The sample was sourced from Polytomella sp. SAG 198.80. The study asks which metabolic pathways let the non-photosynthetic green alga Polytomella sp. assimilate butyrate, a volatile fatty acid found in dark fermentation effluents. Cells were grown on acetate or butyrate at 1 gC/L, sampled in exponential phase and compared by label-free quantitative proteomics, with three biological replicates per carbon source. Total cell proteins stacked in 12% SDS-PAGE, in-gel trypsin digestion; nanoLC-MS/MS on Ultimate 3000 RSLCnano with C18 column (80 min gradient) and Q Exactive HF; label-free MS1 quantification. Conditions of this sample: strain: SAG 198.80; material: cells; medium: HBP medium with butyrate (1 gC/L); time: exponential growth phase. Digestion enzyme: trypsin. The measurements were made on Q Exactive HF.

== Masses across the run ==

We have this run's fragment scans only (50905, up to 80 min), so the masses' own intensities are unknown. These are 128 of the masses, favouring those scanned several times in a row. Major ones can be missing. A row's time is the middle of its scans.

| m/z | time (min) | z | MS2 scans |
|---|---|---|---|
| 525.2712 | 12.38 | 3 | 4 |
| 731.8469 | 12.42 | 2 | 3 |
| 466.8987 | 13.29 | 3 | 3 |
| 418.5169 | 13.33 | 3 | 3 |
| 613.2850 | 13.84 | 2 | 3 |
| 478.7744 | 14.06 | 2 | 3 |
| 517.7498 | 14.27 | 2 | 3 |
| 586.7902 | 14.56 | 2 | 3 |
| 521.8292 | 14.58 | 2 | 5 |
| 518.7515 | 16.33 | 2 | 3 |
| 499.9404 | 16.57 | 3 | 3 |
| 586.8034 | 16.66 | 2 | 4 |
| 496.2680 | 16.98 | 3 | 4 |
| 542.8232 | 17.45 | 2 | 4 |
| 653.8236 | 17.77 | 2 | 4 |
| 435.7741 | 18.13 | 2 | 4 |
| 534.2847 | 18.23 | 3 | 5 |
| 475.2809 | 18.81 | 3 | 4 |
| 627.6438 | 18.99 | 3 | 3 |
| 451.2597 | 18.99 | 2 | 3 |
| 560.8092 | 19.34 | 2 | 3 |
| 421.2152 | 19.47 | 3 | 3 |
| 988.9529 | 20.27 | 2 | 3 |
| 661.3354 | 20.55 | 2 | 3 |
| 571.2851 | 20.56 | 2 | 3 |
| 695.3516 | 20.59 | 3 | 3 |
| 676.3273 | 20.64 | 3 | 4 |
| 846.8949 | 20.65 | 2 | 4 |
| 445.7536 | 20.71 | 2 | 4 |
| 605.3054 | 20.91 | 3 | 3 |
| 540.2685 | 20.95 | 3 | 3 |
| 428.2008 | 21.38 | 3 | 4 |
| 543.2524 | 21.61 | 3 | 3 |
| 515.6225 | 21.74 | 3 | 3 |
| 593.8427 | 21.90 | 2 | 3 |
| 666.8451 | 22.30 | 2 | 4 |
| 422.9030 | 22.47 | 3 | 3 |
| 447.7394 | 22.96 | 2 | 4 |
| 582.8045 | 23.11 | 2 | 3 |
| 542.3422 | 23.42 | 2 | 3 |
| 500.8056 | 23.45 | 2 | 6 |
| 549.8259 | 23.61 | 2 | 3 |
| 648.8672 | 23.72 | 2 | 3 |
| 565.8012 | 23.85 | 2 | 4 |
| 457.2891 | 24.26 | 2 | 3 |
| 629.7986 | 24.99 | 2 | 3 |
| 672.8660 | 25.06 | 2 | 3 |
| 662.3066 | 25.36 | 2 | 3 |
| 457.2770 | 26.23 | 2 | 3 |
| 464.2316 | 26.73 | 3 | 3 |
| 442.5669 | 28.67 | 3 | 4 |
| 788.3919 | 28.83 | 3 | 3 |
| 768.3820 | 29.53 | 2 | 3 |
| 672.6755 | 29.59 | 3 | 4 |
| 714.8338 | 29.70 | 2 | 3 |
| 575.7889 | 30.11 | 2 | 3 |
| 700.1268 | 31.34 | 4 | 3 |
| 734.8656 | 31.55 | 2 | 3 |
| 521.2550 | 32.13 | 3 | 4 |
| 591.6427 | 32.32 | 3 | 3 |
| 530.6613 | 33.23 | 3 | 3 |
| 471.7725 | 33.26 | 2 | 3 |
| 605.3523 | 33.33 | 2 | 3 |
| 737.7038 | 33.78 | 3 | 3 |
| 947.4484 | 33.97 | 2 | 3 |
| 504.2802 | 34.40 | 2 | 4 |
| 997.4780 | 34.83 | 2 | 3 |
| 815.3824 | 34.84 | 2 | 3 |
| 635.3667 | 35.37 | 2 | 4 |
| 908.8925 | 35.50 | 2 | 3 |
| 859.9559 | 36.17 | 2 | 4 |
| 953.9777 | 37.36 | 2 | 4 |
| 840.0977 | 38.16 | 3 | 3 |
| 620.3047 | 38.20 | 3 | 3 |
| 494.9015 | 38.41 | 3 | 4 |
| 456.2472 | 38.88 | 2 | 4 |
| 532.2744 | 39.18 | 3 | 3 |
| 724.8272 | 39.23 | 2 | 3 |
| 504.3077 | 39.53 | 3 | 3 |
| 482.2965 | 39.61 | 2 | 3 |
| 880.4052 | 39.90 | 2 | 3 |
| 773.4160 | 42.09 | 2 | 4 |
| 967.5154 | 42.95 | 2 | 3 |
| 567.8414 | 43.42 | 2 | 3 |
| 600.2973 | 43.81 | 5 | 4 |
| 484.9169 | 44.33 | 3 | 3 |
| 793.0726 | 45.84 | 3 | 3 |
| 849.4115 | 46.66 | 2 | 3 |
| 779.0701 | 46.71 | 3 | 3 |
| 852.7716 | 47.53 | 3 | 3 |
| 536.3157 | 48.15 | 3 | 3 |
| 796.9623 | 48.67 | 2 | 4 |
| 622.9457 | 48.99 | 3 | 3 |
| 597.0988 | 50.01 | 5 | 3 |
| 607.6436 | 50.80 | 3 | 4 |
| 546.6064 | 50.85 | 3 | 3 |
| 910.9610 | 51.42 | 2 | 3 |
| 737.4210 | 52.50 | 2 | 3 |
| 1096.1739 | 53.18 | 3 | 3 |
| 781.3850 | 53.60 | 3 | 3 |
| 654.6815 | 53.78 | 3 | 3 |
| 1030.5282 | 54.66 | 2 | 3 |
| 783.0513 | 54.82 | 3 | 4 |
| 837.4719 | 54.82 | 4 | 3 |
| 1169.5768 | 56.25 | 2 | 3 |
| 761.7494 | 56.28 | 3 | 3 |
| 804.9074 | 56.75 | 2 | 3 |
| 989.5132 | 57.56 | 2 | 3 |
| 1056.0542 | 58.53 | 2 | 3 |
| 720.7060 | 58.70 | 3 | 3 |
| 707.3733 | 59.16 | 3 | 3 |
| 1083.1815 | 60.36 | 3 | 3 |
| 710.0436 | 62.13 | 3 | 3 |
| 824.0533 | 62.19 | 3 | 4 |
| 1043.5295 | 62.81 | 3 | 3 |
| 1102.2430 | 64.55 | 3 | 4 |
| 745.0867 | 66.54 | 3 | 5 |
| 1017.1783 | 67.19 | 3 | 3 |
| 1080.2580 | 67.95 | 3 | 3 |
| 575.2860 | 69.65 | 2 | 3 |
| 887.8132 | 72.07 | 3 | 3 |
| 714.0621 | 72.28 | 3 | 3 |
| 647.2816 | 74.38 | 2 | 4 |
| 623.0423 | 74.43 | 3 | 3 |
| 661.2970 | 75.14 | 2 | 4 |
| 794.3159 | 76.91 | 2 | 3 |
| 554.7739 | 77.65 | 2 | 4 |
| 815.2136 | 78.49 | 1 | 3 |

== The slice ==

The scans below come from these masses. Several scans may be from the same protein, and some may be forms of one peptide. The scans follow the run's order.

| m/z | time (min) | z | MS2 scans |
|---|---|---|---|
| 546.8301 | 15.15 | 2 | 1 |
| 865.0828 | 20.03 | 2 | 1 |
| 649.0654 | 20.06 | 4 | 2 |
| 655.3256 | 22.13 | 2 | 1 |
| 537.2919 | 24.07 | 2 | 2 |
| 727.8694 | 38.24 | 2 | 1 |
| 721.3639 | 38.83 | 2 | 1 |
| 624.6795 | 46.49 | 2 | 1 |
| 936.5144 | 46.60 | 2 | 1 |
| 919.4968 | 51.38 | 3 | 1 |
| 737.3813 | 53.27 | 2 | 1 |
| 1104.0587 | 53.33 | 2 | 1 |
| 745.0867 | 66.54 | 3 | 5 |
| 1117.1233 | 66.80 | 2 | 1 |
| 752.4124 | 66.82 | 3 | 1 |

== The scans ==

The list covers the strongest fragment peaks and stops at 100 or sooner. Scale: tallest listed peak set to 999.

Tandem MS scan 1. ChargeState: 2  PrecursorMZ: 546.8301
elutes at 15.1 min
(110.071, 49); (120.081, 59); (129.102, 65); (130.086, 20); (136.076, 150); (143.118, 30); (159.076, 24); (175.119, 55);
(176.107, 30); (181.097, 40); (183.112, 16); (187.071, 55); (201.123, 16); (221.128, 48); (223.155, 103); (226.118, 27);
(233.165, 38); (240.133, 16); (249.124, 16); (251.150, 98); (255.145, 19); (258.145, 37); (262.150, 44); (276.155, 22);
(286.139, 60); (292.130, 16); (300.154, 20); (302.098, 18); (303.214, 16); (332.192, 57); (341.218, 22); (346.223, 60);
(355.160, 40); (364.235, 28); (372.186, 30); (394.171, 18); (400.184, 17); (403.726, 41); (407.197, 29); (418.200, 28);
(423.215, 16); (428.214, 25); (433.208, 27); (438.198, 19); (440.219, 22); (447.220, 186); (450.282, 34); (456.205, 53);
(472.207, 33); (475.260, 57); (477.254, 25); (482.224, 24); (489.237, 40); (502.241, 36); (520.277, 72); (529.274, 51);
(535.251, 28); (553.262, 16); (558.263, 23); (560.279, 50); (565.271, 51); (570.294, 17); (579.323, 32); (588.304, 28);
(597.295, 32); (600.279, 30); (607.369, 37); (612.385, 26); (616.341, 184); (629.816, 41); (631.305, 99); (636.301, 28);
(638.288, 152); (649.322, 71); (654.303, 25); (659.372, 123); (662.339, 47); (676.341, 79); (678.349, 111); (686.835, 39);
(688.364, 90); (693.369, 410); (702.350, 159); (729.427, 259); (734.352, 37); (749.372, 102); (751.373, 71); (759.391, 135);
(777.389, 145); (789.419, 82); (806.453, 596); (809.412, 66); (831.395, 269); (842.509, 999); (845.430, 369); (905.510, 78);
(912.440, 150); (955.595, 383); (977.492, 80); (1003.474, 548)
Peak annotations: none
Candidate peptides: unknown

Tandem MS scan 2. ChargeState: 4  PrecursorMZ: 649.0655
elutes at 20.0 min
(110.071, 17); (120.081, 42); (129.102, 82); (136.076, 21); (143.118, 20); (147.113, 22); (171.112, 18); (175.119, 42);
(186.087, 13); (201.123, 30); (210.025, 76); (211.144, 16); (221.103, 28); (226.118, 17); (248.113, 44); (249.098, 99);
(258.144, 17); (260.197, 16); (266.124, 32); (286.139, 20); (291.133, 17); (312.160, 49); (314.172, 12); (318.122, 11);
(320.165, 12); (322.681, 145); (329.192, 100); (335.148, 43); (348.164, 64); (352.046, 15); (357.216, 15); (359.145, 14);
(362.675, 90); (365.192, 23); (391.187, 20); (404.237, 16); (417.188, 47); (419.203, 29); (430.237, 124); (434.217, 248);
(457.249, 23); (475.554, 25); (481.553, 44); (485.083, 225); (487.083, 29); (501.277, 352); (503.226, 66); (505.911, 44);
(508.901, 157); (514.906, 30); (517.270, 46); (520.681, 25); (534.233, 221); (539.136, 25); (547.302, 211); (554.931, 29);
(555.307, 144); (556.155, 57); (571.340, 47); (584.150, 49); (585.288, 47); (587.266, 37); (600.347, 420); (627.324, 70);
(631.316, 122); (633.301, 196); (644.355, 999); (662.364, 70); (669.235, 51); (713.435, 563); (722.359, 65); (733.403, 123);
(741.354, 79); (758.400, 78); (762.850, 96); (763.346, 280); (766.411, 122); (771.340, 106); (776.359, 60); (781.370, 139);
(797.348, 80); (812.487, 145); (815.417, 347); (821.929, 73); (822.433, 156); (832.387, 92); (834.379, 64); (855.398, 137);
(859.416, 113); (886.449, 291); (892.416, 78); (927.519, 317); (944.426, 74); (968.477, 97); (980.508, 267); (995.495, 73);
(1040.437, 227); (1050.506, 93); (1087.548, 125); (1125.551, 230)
Peak annotations: 175.119 (y1 +R); 335.148 (y2 +C(+57.02)); 434.217 (y3 +V); 547.302 (y4 +L); 644.355 (y5 +P); 322.681 (y5++); 758.400 (y6 +N); 815.417 (y7 +G); 886.449 (y8 +A); 517.270 (y9++ +F); 266.124 (b2 +QH); 365.192 (b3 +V); 781.370 (b7); 391.187 (b7++); 318.122 (y2-NH3); 417.188 (y3-NH3); 627.324 (y5-NH3); 314.172 (y5-NH3++); 834.379 (y16-NH3++); 248.113 (b2-H2O); 249.098 (b2-NH3); 348.164 (b3-NH3); 419.203 (b4-NH3); 534.233 (b5-NH3); 633.301 (b6-NH3); 763.346 (b7-H2O); 286.139 (internal VAD); 110.071 (imm H); 120.081 (imm F)
Candidate peptides:
* QHVADVMKPGDHGSTFAGNPLVC(+57.02)R 99%

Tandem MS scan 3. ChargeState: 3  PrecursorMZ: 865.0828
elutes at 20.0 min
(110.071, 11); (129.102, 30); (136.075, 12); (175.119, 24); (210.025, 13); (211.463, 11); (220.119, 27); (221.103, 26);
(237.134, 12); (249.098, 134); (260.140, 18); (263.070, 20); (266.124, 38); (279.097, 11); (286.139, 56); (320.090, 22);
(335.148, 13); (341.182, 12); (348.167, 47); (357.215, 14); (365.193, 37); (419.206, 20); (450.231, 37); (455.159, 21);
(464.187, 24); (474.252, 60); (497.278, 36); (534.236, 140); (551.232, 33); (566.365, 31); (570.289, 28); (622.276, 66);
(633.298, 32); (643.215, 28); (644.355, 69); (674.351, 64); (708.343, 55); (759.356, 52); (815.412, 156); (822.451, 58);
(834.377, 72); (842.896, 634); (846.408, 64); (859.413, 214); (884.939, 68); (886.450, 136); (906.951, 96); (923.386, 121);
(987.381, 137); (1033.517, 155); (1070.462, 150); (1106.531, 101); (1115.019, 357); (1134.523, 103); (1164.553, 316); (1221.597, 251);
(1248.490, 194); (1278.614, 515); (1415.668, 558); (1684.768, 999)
Same neutral mass as scan 2, in a different charge state and at about the same time. The peaks in common include that scan's b2, b3, y1, y2, y5, y7 and y8.
Peak annotations: 175.119 (y1 +R); 335.148 (y2 +C(+57.02)); 644.355 (y5 +PLV); 815.412 (y7 +GN); 886.450 (y8 +A); 1033.517 (y9 +F); 1221.597 (y11 +ST); 1278.614 (y12 +G); 1415.668 (y13 +H); 708.343 (y13++); 1684.768 (y16 +PGD); 842.896 (y16++); 906.951 (y17++ +K); 1115.019 (y21++); 1164.553 (y22++ +V); 266.124 (b2 +QH); 365.193 (b3 +V); 834.377 (y16-NH3++); 1106.531 (y21-NH3++); 249.098 (b2-NH3); 348.167 (b3-NH3); 419.206 (b4-NH3); 534.236 (b5-NH3); 633.298 (b6-NH3); 859.413 (precursor-NH3+++); 237.134 (internal HV); 260.140 (internal MK); 286.139 (internal VAD); 464.187 (internal PGDHG); 110.071 (imm H)
Candidate peptides:
* QHVADVMKPGDHGSTFAGNPLVC(+57.02)R 99%

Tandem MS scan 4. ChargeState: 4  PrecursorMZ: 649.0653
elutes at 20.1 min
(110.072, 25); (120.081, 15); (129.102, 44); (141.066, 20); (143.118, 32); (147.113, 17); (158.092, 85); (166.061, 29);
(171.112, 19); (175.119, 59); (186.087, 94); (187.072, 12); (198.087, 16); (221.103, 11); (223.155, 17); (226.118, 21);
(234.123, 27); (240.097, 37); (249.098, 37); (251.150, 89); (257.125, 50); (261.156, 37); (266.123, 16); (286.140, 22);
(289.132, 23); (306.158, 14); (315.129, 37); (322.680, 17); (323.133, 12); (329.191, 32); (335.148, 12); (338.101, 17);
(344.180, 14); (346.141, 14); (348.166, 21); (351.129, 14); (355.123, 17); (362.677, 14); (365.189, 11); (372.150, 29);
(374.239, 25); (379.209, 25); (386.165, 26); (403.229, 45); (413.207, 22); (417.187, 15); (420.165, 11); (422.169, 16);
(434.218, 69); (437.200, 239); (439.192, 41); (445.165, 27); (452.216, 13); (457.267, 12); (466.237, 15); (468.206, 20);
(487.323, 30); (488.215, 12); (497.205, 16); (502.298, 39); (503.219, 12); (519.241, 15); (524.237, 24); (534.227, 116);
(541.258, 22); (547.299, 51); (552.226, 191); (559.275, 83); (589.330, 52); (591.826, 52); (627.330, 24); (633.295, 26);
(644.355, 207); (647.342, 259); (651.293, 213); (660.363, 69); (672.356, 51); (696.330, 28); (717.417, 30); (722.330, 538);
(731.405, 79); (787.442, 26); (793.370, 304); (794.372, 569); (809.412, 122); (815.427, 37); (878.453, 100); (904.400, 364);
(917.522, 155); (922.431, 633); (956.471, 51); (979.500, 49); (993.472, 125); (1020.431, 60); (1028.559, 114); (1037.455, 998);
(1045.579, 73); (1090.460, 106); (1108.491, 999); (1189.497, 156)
Same precursor as scan 2 and at about the same time. Shared peaks include that scan's b3, y1, y2, y3, y4, y5, y5++ and y7.
Peak annotations: 175.119 (y1 +R); 335.148 (y2 +C(+57.02)); 434.218 (y3 +V); 547.299 (y4 +L); 644.355 (y5 +P); 322.680 (y5++); 815.427 (y7 +GN); 794.372 (y15++); 266.123 (b2 +QH); 365.189 (b3 +V); 158.092 (y1-NH3); 417.187 (y3-NH3); 627.330 (y5-NH3); 559.275 (y10-NH3++); 249.098 (b2-NH3); 348.166 (b3-NH3); 534.227 (b5-NH3); 633.295 (b6-NH3); 110.072 (imm H); 120.081 (imm F)
Candidate peptides:
* QHVADVMKPGDHGSTFAGNPLVC(+57.02)R 90%

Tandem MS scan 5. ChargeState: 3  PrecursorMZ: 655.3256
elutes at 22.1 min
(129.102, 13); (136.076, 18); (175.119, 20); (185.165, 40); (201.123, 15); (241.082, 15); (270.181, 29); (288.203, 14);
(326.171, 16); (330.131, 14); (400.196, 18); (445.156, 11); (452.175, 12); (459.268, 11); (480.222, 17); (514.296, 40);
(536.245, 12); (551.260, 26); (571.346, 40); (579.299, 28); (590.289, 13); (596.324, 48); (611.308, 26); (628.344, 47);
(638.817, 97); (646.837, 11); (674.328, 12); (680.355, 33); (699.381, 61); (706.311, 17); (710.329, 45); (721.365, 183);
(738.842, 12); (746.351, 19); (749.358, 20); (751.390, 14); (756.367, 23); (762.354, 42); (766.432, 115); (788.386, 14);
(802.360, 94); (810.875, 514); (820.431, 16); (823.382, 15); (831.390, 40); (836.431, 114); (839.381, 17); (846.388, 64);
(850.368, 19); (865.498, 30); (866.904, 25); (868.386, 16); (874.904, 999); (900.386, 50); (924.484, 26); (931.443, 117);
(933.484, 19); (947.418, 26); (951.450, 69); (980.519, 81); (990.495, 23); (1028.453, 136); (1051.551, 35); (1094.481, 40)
Peak annotations: none
Candidate peptides: no confident match

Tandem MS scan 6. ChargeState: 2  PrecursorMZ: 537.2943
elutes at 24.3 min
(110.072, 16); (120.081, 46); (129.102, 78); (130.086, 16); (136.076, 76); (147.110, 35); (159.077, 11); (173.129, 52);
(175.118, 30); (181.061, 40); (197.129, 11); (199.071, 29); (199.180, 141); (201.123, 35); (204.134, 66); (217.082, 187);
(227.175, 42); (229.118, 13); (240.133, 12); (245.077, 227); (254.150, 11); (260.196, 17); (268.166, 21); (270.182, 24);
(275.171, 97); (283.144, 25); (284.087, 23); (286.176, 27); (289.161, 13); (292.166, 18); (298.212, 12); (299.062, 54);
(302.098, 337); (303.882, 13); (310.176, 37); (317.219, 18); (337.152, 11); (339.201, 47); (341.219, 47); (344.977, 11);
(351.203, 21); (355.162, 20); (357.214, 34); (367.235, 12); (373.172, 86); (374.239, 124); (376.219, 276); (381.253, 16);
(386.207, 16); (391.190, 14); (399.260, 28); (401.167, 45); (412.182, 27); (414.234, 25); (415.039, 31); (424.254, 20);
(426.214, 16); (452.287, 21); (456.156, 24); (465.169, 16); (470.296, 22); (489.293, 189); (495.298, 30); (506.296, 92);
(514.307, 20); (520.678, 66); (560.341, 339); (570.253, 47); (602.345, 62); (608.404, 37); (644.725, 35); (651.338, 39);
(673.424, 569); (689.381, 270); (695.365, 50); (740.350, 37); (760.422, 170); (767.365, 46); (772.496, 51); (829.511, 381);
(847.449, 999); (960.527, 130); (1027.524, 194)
Peak annotations: 204.134 (y2 +GK); 275.171 (y3 +A); 376.219 (y4 +T); 560.341 (y6 +AI); 673.424 (y7 +L); 772.496 (y8 +V); 829.511 (y9 +G); 245.077 (b2 +DE); 302.098 (b3 +G); 401.167 (b4 +V); 129.102 (y1-H2O); 130.086 (y1-NH3); 284.087 (b3-H2O); 217.082 (a2); 373.172 (a4); 268.166 (internal AIT-H2O); 270.182 (internal GVL); 286.176 (internal AIT); 298.212 (internal LAI); 341.219 (internal GVLA); 357.214 (internal AITA); 399.260 (internal LAIT)
Candidate peptides:
* DEGVLAITAGK 99%

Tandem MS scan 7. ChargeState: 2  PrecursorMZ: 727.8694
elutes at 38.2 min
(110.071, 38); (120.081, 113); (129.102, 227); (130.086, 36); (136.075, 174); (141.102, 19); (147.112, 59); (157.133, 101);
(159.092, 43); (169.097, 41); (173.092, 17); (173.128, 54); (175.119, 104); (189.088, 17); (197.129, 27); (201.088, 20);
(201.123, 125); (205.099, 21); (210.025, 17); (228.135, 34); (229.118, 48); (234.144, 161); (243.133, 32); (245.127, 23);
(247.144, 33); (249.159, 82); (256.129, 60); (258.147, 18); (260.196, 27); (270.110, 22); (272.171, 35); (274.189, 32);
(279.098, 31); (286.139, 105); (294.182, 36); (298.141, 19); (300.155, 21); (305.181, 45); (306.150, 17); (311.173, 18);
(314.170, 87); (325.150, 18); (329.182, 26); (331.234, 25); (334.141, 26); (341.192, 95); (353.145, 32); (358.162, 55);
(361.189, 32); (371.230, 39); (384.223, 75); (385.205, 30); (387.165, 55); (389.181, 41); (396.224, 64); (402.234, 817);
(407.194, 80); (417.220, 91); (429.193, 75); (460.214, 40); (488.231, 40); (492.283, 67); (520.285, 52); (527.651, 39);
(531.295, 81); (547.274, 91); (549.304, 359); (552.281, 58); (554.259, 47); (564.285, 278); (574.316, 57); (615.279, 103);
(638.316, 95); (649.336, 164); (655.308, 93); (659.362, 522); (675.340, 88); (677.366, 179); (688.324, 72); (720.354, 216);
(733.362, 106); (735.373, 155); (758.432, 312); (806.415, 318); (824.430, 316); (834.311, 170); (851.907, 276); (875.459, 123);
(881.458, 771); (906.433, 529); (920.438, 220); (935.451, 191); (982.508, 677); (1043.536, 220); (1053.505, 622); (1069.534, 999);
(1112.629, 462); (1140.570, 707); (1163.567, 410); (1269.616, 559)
Peak annotations: 175.119 (y1 +R); 417.220 (y4 +GQG); 564.285 (y5 +F); 677.366 (y6 +L); 824.430 (y7 +F); 881.458 (y8 +G); 982.508 (y9 +T); 1069.534 (y10 +S); 1140.570 (y11 +A); 1269.616 (y12 +E); 314.170 (b3 +ALE); 385.205 (b4 +A); 157.133 (a2); 120.081 (imm F)
Candidate peptides:
* ALEASTGFLFGQGR via the M+1 peak 90%

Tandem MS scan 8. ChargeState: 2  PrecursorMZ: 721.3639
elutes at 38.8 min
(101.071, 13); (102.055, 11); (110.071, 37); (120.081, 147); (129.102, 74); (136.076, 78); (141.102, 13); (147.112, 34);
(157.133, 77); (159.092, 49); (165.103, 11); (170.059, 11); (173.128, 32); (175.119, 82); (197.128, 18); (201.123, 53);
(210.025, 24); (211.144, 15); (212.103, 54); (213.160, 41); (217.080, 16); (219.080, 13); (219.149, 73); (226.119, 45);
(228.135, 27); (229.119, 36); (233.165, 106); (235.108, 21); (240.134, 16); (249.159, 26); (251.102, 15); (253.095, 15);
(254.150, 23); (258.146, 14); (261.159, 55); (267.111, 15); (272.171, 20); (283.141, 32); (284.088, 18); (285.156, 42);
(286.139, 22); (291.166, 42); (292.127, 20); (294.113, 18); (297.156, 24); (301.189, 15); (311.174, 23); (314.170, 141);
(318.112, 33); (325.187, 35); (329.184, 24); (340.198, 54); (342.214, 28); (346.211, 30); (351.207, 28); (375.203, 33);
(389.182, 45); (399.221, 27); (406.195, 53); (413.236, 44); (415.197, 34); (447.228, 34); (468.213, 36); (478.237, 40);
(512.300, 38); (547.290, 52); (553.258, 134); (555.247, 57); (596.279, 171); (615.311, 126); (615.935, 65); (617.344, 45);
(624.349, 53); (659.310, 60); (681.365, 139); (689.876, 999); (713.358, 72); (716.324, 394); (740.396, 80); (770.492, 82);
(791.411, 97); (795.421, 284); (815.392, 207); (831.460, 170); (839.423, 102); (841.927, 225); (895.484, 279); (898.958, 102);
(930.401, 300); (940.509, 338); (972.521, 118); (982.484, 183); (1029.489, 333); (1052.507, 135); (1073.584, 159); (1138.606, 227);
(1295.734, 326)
Peak annotations: 147.112 (y1 +K); 291.166 (y3 +GS); 406.195 (y4 +D); 553.258 (y5 +F); 716.324 (y6 +Y); 815.392 (y7 +V); 1029.489 (y9 +VD); 314.170 (b3 +AIE); 413.236 (b4 +V); 512.300 (b5 +V); 129.102 (y1-H2O); 157.133 (a2); 102.055 (imm E); 120.081 (imm F); 136.076 (imm Y)
Candidate peptides:
* AIEVVDVYFDGSK 99%

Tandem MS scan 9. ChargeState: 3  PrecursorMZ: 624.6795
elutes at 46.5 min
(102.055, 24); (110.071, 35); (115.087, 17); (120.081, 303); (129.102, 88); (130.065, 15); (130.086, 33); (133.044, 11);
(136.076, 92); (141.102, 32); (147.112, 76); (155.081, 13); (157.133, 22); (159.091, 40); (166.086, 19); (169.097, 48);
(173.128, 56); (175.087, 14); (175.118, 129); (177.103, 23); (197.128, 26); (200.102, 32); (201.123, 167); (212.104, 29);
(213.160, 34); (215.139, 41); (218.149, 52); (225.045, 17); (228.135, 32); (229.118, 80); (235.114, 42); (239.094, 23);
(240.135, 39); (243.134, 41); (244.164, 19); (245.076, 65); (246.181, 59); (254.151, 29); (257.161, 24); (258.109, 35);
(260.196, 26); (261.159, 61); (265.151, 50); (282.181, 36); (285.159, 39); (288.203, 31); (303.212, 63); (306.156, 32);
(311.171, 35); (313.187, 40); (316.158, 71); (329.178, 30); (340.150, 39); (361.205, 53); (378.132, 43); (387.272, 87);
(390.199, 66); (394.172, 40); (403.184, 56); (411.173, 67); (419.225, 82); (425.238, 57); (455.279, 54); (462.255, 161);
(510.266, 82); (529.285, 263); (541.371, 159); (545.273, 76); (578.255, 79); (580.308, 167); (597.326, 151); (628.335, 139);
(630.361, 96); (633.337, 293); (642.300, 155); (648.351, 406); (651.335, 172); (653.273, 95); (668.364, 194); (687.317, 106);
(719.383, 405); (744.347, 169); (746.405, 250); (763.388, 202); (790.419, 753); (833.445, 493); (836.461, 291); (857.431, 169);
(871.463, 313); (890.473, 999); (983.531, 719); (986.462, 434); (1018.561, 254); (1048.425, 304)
Peak annotations: 147.112 (y1 +K); 246.181 (y2 +V); 361.205 (y3 +D); 462.255 (y4 +T); 648.351 (y6 +SV); 719.383 (y7 +A); 790.419 (y8 +A); 200.102 (b3 +AAG); 313.187 (b4 +I); 597.326 (b7 +ANV); 668.364 (b8 +A); 836.461 (b10 +PA); 983.531 (b11 +F); 129.102 (y1-H2O); 130.086 (y1-NH3); 1018.561 (y10-H2O); 510.266 (y10-NH3++); 580.308 (b7-NH3); 651.335 (b8-NH3); 115.087 (a2); 240.135 (internal APA); 329.178 (internal VAAS); 403.184 (internal SVTD); 120.081 (imm F)
Candidate peptides:
* AAGIANVAPAFVAASVTDVK 99%

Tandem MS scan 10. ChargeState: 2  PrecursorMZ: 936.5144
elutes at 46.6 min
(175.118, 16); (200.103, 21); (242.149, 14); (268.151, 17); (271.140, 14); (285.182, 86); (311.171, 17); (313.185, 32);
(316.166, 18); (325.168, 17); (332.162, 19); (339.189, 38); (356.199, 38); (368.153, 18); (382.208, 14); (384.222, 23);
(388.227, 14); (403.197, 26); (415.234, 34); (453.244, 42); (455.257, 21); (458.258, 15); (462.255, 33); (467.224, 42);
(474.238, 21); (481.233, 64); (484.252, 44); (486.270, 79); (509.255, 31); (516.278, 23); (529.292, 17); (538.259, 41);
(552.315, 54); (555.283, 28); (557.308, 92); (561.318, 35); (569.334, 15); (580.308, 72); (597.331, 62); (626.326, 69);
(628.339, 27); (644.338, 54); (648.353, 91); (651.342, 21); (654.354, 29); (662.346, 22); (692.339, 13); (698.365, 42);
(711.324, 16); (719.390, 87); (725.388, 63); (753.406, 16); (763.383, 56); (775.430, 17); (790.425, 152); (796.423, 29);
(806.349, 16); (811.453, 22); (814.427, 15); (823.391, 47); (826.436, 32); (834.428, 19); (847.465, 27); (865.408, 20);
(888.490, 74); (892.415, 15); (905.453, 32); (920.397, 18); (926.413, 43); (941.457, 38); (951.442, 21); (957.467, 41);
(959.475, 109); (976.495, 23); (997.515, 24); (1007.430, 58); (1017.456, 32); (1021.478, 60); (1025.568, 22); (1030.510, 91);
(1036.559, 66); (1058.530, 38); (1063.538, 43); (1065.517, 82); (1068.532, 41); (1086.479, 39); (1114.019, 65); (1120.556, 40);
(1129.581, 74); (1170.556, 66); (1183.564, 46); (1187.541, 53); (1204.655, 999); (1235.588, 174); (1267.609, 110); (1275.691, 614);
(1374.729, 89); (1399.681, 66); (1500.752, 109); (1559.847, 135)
The same neutral mass as scan 9, at another charge and at about the same time. Shared peaks include scan 9's b3, b4, b7, y4, y6, y7 and y8.
Peak annotations: 462.255 (y4); 561.318 (y5 +V); 648.353 (y6 +S); 719.390 (y7 +A); 790.425 (y8 +A); 1036.559 (y10 +FV); 1204.655 (y12 +PA); 1275.691 (y13 +A); 1559.847 (y16 +ANV); 200.103 (b3 +AAG); 313.185 (b4 +I); 384.222 (b5 +A); 597.331 (b7 +NV); 481.233 (b6-NH3); 580.308 (b7-NH3); 651.342 (b8-NH3); 569.334 (a7); 242.149 (internal AGI); 316.166 (internal PAF); 382.208 (internal NVAP); 415.234 (internal PAFV); 486.270 (internal PAFVA); 557.308 (internal PAFVAA)
Candidate peptides:
* AAGIANVAPAFVAASVTDVK 99%

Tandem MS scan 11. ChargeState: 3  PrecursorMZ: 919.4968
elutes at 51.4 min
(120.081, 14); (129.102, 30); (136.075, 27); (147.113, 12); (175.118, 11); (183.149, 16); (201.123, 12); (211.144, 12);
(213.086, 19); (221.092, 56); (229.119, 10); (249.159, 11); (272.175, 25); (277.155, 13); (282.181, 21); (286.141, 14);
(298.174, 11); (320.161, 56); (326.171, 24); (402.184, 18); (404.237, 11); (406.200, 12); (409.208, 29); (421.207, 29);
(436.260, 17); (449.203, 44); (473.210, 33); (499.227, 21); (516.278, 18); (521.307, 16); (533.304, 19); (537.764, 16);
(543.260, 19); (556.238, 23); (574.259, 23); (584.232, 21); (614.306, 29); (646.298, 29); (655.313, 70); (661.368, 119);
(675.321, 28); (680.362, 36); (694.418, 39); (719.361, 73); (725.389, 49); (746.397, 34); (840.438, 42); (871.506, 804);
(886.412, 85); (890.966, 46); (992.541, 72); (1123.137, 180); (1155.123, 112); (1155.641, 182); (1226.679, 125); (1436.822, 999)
Peak annotations: 147.113 (y1 +K); 533.304 (y4 +C(+57.02)LL); 661.368 (y6 +GA); 871.506 (y8 +PI); 436.260 (y8++); 521.307 (y10++ +GL); 1155.641 (y11 +N); 1226.679 (y12 +A); 1436.822 (y14 +PL); 221.092 (b2 +YG); 320.161 (b3 +V); 449.203 (b4 +E); 129.102 (y1-H2O); 516.278 (y4-NH3); 421.207 (a4); 183.149 (internal PL-CO); 201.123 (internal TV); 211.144 (internal PL); 213.086 (internal PD); 229.119 (internal VE); 282.181 (internal PLA); 286.141 (internal GVE); 326.171 (internal VEP); 136.075 (imm Y)
Candidate peptides:
* YGVEPDIM(+15.99)TVAKPLANGLPIGAC(+57.02)LLK 90%

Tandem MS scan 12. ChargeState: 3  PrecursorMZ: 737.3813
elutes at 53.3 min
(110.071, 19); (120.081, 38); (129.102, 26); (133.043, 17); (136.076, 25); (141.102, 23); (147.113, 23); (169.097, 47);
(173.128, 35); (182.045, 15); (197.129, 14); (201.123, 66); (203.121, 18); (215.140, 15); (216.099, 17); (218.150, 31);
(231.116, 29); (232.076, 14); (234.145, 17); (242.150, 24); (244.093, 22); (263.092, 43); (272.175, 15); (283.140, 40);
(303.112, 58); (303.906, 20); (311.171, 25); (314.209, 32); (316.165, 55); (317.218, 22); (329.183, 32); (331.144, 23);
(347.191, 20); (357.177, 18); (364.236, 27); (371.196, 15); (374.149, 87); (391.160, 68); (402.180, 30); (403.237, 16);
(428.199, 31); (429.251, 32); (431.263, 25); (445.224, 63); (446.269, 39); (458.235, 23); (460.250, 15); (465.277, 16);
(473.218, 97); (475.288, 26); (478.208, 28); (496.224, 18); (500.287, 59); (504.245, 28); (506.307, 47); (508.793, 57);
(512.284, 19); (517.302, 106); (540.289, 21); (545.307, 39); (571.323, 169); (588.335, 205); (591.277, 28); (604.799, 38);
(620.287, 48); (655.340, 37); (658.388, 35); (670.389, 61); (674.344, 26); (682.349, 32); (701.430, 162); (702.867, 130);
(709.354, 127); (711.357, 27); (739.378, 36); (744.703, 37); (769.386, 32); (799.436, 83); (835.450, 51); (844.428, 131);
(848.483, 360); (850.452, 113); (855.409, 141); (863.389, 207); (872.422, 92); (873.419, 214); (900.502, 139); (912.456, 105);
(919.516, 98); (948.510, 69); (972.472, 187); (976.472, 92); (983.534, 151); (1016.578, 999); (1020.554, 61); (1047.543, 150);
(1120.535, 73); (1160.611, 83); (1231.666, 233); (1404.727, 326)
Peak annotations: 147.113 (y1 +K); 218.150 (y2 +A); 347.191 (y3 +E); 517.302 (y5 +AV); 588.335 (y6 +A); 848.483 (y8 +FL); 919.516 (y9 +A); 1016.578 (y10 +P); 508.793 (y10++); 1231.666 (y12 +SQ); 303.112 (b3 +AAC(+57.02)); 374.149 (b4 +A); 473.218 (b5 +V); 620.287 (b6 +F); 129.102 (y1-H2O); 201.123 (y2-NH3); 329.183 (y3-H2O); 445.224 (a5); 242.150 (internal AAV); 316.165 (internal PAF); 331.144 (internal C(+57.02)AV); 357.177 (internal DQI); 371.196 (internal AAVE); 391.160 (internal FDQ); 402.180 (internal AC(+57.02)AV); 403.237 (internal AFLA); 429.251 (internal PAFL); 500.287 (internal PAFLA); 504.245 (internal FDQI); 571.323 (internal PAFLAA); 120.081 (imm F); 133.043 (imm C(cam))
Candidate peptides:
* AAC(+57.02)AVFDQISQPAFLAAVEAK via the M+3 peak 99%

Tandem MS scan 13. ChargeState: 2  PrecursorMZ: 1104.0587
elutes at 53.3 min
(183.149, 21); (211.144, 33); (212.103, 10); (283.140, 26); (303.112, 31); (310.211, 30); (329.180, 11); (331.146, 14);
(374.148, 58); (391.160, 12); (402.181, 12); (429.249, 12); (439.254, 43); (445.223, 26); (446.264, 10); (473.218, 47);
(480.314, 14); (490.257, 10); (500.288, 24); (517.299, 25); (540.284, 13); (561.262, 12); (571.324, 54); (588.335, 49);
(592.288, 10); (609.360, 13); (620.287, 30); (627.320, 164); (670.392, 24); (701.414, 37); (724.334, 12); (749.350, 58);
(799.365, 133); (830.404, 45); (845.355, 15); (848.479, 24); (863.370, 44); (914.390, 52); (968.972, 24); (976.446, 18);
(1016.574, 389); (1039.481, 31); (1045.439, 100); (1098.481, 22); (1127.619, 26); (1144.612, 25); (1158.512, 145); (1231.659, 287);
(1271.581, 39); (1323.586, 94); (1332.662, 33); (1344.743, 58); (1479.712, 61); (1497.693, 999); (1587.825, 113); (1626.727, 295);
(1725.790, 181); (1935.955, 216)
Peak annotations: 446.264 (y4); 517.299 (y5 +A); 588.335 (y6 +A); 701.414 (y7 +L); 848.479 (y8 +F); 1016.574 (y10 +PA); 1231.659 (y12 +SQ); 1344.743 (y13 +I); 1587.825 (y15 +DQ); 303.112 (b3 +AAC(+57.02)); 374.148 (b4 +A); 473.218 (b5 +V); 620.287 (b6 +F); 863.370 (b8 +DQ); 976.446 (b9 +I); 329.180 (y3-H2O); 500.288 (y10-NH3++); 1127.619 (y11-NH3); 845.355 (b8-H2O); 1271.581 (b12-NH3); 445.223 (a5); 592.288 (a6); 391.160 (internal FDQ); 402.181 (internal AC(+57.02)AV); 429.249 (internal PAFL); 571.324 (internal PAFLAA)
Candidate peptides:
* AAC(+57.02)AVFDQISQPAFLAAVEAK 99%

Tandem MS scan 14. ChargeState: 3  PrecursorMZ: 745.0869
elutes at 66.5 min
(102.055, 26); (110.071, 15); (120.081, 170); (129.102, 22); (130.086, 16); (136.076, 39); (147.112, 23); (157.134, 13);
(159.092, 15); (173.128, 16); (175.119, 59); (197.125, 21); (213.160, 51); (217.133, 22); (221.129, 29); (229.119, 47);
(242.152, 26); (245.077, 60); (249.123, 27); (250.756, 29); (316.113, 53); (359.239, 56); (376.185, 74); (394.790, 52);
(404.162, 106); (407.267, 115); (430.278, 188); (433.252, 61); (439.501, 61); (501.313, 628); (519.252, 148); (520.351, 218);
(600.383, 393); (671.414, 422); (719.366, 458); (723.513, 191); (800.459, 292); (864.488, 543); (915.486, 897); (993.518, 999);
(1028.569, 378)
Peak annotations: 175.119 (y1 +R); 359.239 (y3 +IA); 430.278 (y4 +A); 501.313 (y5 +A); 600.383 (y6 +V); 671.414 (y7 +A); 800.459 (y8 +E); 915.486 (y9 +D); 1028.569 (y10 +I); 213.160 (b2 +LV); 407.267 (b4 +PP); 520.351 (b5 +L); 229.119 (internal ID); 242.152 (internal AVA); 245.077 (internal DE); 316.113 (internal DEA); 102.055 (imm E)
Candidate peptides:
* LVPPLVITNEEIDEAVAAIAR 99%

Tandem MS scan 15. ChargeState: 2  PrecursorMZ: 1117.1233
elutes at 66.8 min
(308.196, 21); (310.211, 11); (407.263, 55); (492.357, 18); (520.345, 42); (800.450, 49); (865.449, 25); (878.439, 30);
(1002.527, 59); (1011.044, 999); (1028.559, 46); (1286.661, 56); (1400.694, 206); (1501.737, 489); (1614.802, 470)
Same neutral mass as scan 14, in a different charge state and at about the same time. Shared peaks include that scan's b4, b5, y8 and y10.
Peak annotations: 800.450 (y8); 1028.559 (y10 +ID); 1286.661 (y12 +EE); 1400.694 (y13 +N); 1501.737 (y14 +T); 1614.802 (y15 +I); 1011.044 (y19++); 310.211 (b3 +LVP); 407.263 (b4 +P); 520.345 (b5 +L); 1002.527 (y19-NH3++); 308.196 (internal PPL)
Candidate peptides:
* LVPPLVITNEEIDEAVAAIAR 99%

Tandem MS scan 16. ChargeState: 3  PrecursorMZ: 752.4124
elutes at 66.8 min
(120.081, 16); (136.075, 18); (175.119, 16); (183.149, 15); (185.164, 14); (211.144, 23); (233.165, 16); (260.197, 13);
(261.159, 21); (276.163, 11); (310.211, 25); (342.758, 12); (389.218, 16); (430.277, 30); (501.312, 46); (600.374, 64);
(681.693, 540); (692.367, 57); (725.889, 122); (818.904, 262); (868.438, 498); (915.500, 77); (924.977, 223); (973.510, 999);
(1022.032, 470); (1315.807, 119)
Against scan 14, the neutral mass is about 21.98 Da heavier. The peaks in common include that scan's y1, y4, y5, y6 and y9.
Peak annotations: 175.119 (y1 +R); 430.277 (y4 +AIA); 501.312 (y5 +A); 600.374 (y6 +V); 915.500 (y9 +DEA); 818.904 (y15++); 868.438 (y16++ +V); 924.977 (y17++ +L); 973.510 (y18++ +P); 1022.032 (y19++ +P); 681.693 (y19+++); 310.211 (b3 +LVP); 185.164 (a2); 183.149 (internal PL-CO); 211.144 (internal PL)
Candidate peptides:
* LVPPLVITNEEIDEAVAAIAR with a sodium ion in place of a proton (+21.982 Da); the site is not settled 90%

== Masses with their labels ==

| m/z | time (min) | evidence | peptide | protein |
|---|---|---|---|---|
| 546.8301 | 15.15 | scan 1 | unlabelled | - |
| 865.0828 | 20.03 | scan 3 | QHVADVMKPGDHGSTFAGNPLVC(+57.02)R | Acetylornithine aminotransferase (A6XGV6) |
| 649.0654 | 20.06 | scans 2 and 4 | QHVADVMKPGDHGSTFAGNPLVC(+57.02)R | Acetylornithine aminotransferase (A6XGV6) |
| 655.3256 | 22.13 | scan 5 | unlabelled | - |
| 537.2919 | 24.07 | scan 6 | DEGVLAITAGK | Acetylornithine aminotransferase (A6XGV6) |
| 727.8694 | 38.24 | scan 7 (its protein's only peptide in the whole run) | ALEASTGFLFGQGR via the M+1 peak | Pyridoxamine kinase/Phosphomethylpyrimidine kinase domain-containing protein (A0A7S0V9R0) (rests on one peptide) |
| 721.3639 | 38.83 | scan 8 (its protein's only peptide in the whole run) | AIEVVDVYFDGSK | Pyridoxamine kinase/Phosphomethylpyrimidine kinase domain-containing protein (A0A7S0V9R0) (rests on one peptide) |
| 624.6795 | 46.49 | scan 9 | AAGIANVAPAFVAASVTDVK | Sulphur transport domain-containing protein (A0A7S0VCB4) |
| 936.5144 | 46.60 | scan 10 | AAGIANVAPAFVAASVTDVK | Sulphur transport domain-containing protein (A0A7S0VCB4) |
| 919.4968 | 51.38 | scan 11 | YGVEPDIM(+15.99)TVAKPLANGLPIGAC(+57.02)LLK | Acetylornithine aminotransferase (A6XGV6) |
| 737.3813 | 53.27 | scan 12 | AAC(+57.02)AVFDQISQPAFLAAVEAK via the M+3 peak | Acetylornithine aminotransferase (A6XGV6) |
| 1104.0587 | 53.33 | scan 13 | AAC(+57.02)AVFDQISQPAFLAAVEAK | Acetylornithine aminotransferase (A6XGV6) |
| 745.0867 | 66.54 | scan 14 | LVPPLVITNEEIDEAVAAIAR | Acetylornithine aminotransferase (A6XGV6) |
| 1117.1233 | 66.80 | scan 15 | LVPPLVITNEEIDEAVAAIAR | Acetylornithine aminotransferase (A6XGV6) |
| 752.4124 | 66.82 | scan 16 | LVPPLVITNEEIDEAVAAIAR + a sodium ion in place of a proton (+21.982 Da) (site open) | Acetylornithine aminotransferase (A6XGV6) |

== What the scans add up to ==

- Scans 2, 3, 4, 6, 11, 12, 13, 14, 15 and 16: 5 peptides of Acetylornithine aminotransferase (A6XGV6, Polytomella parva). These scans cover residues 29-99, 144-154 and 160-180 of its 190 residues.
- Scans 7 and 8: 2 peptides of Pyridoxamine kinase/Phosphomethylpyrimidine kinase domain-containing protein (PPAR00522_LOCUS16969, A0A7S0V9R0, Polytomella parva). These scans cover residues 149-161 and 210-223 of its 263 residues.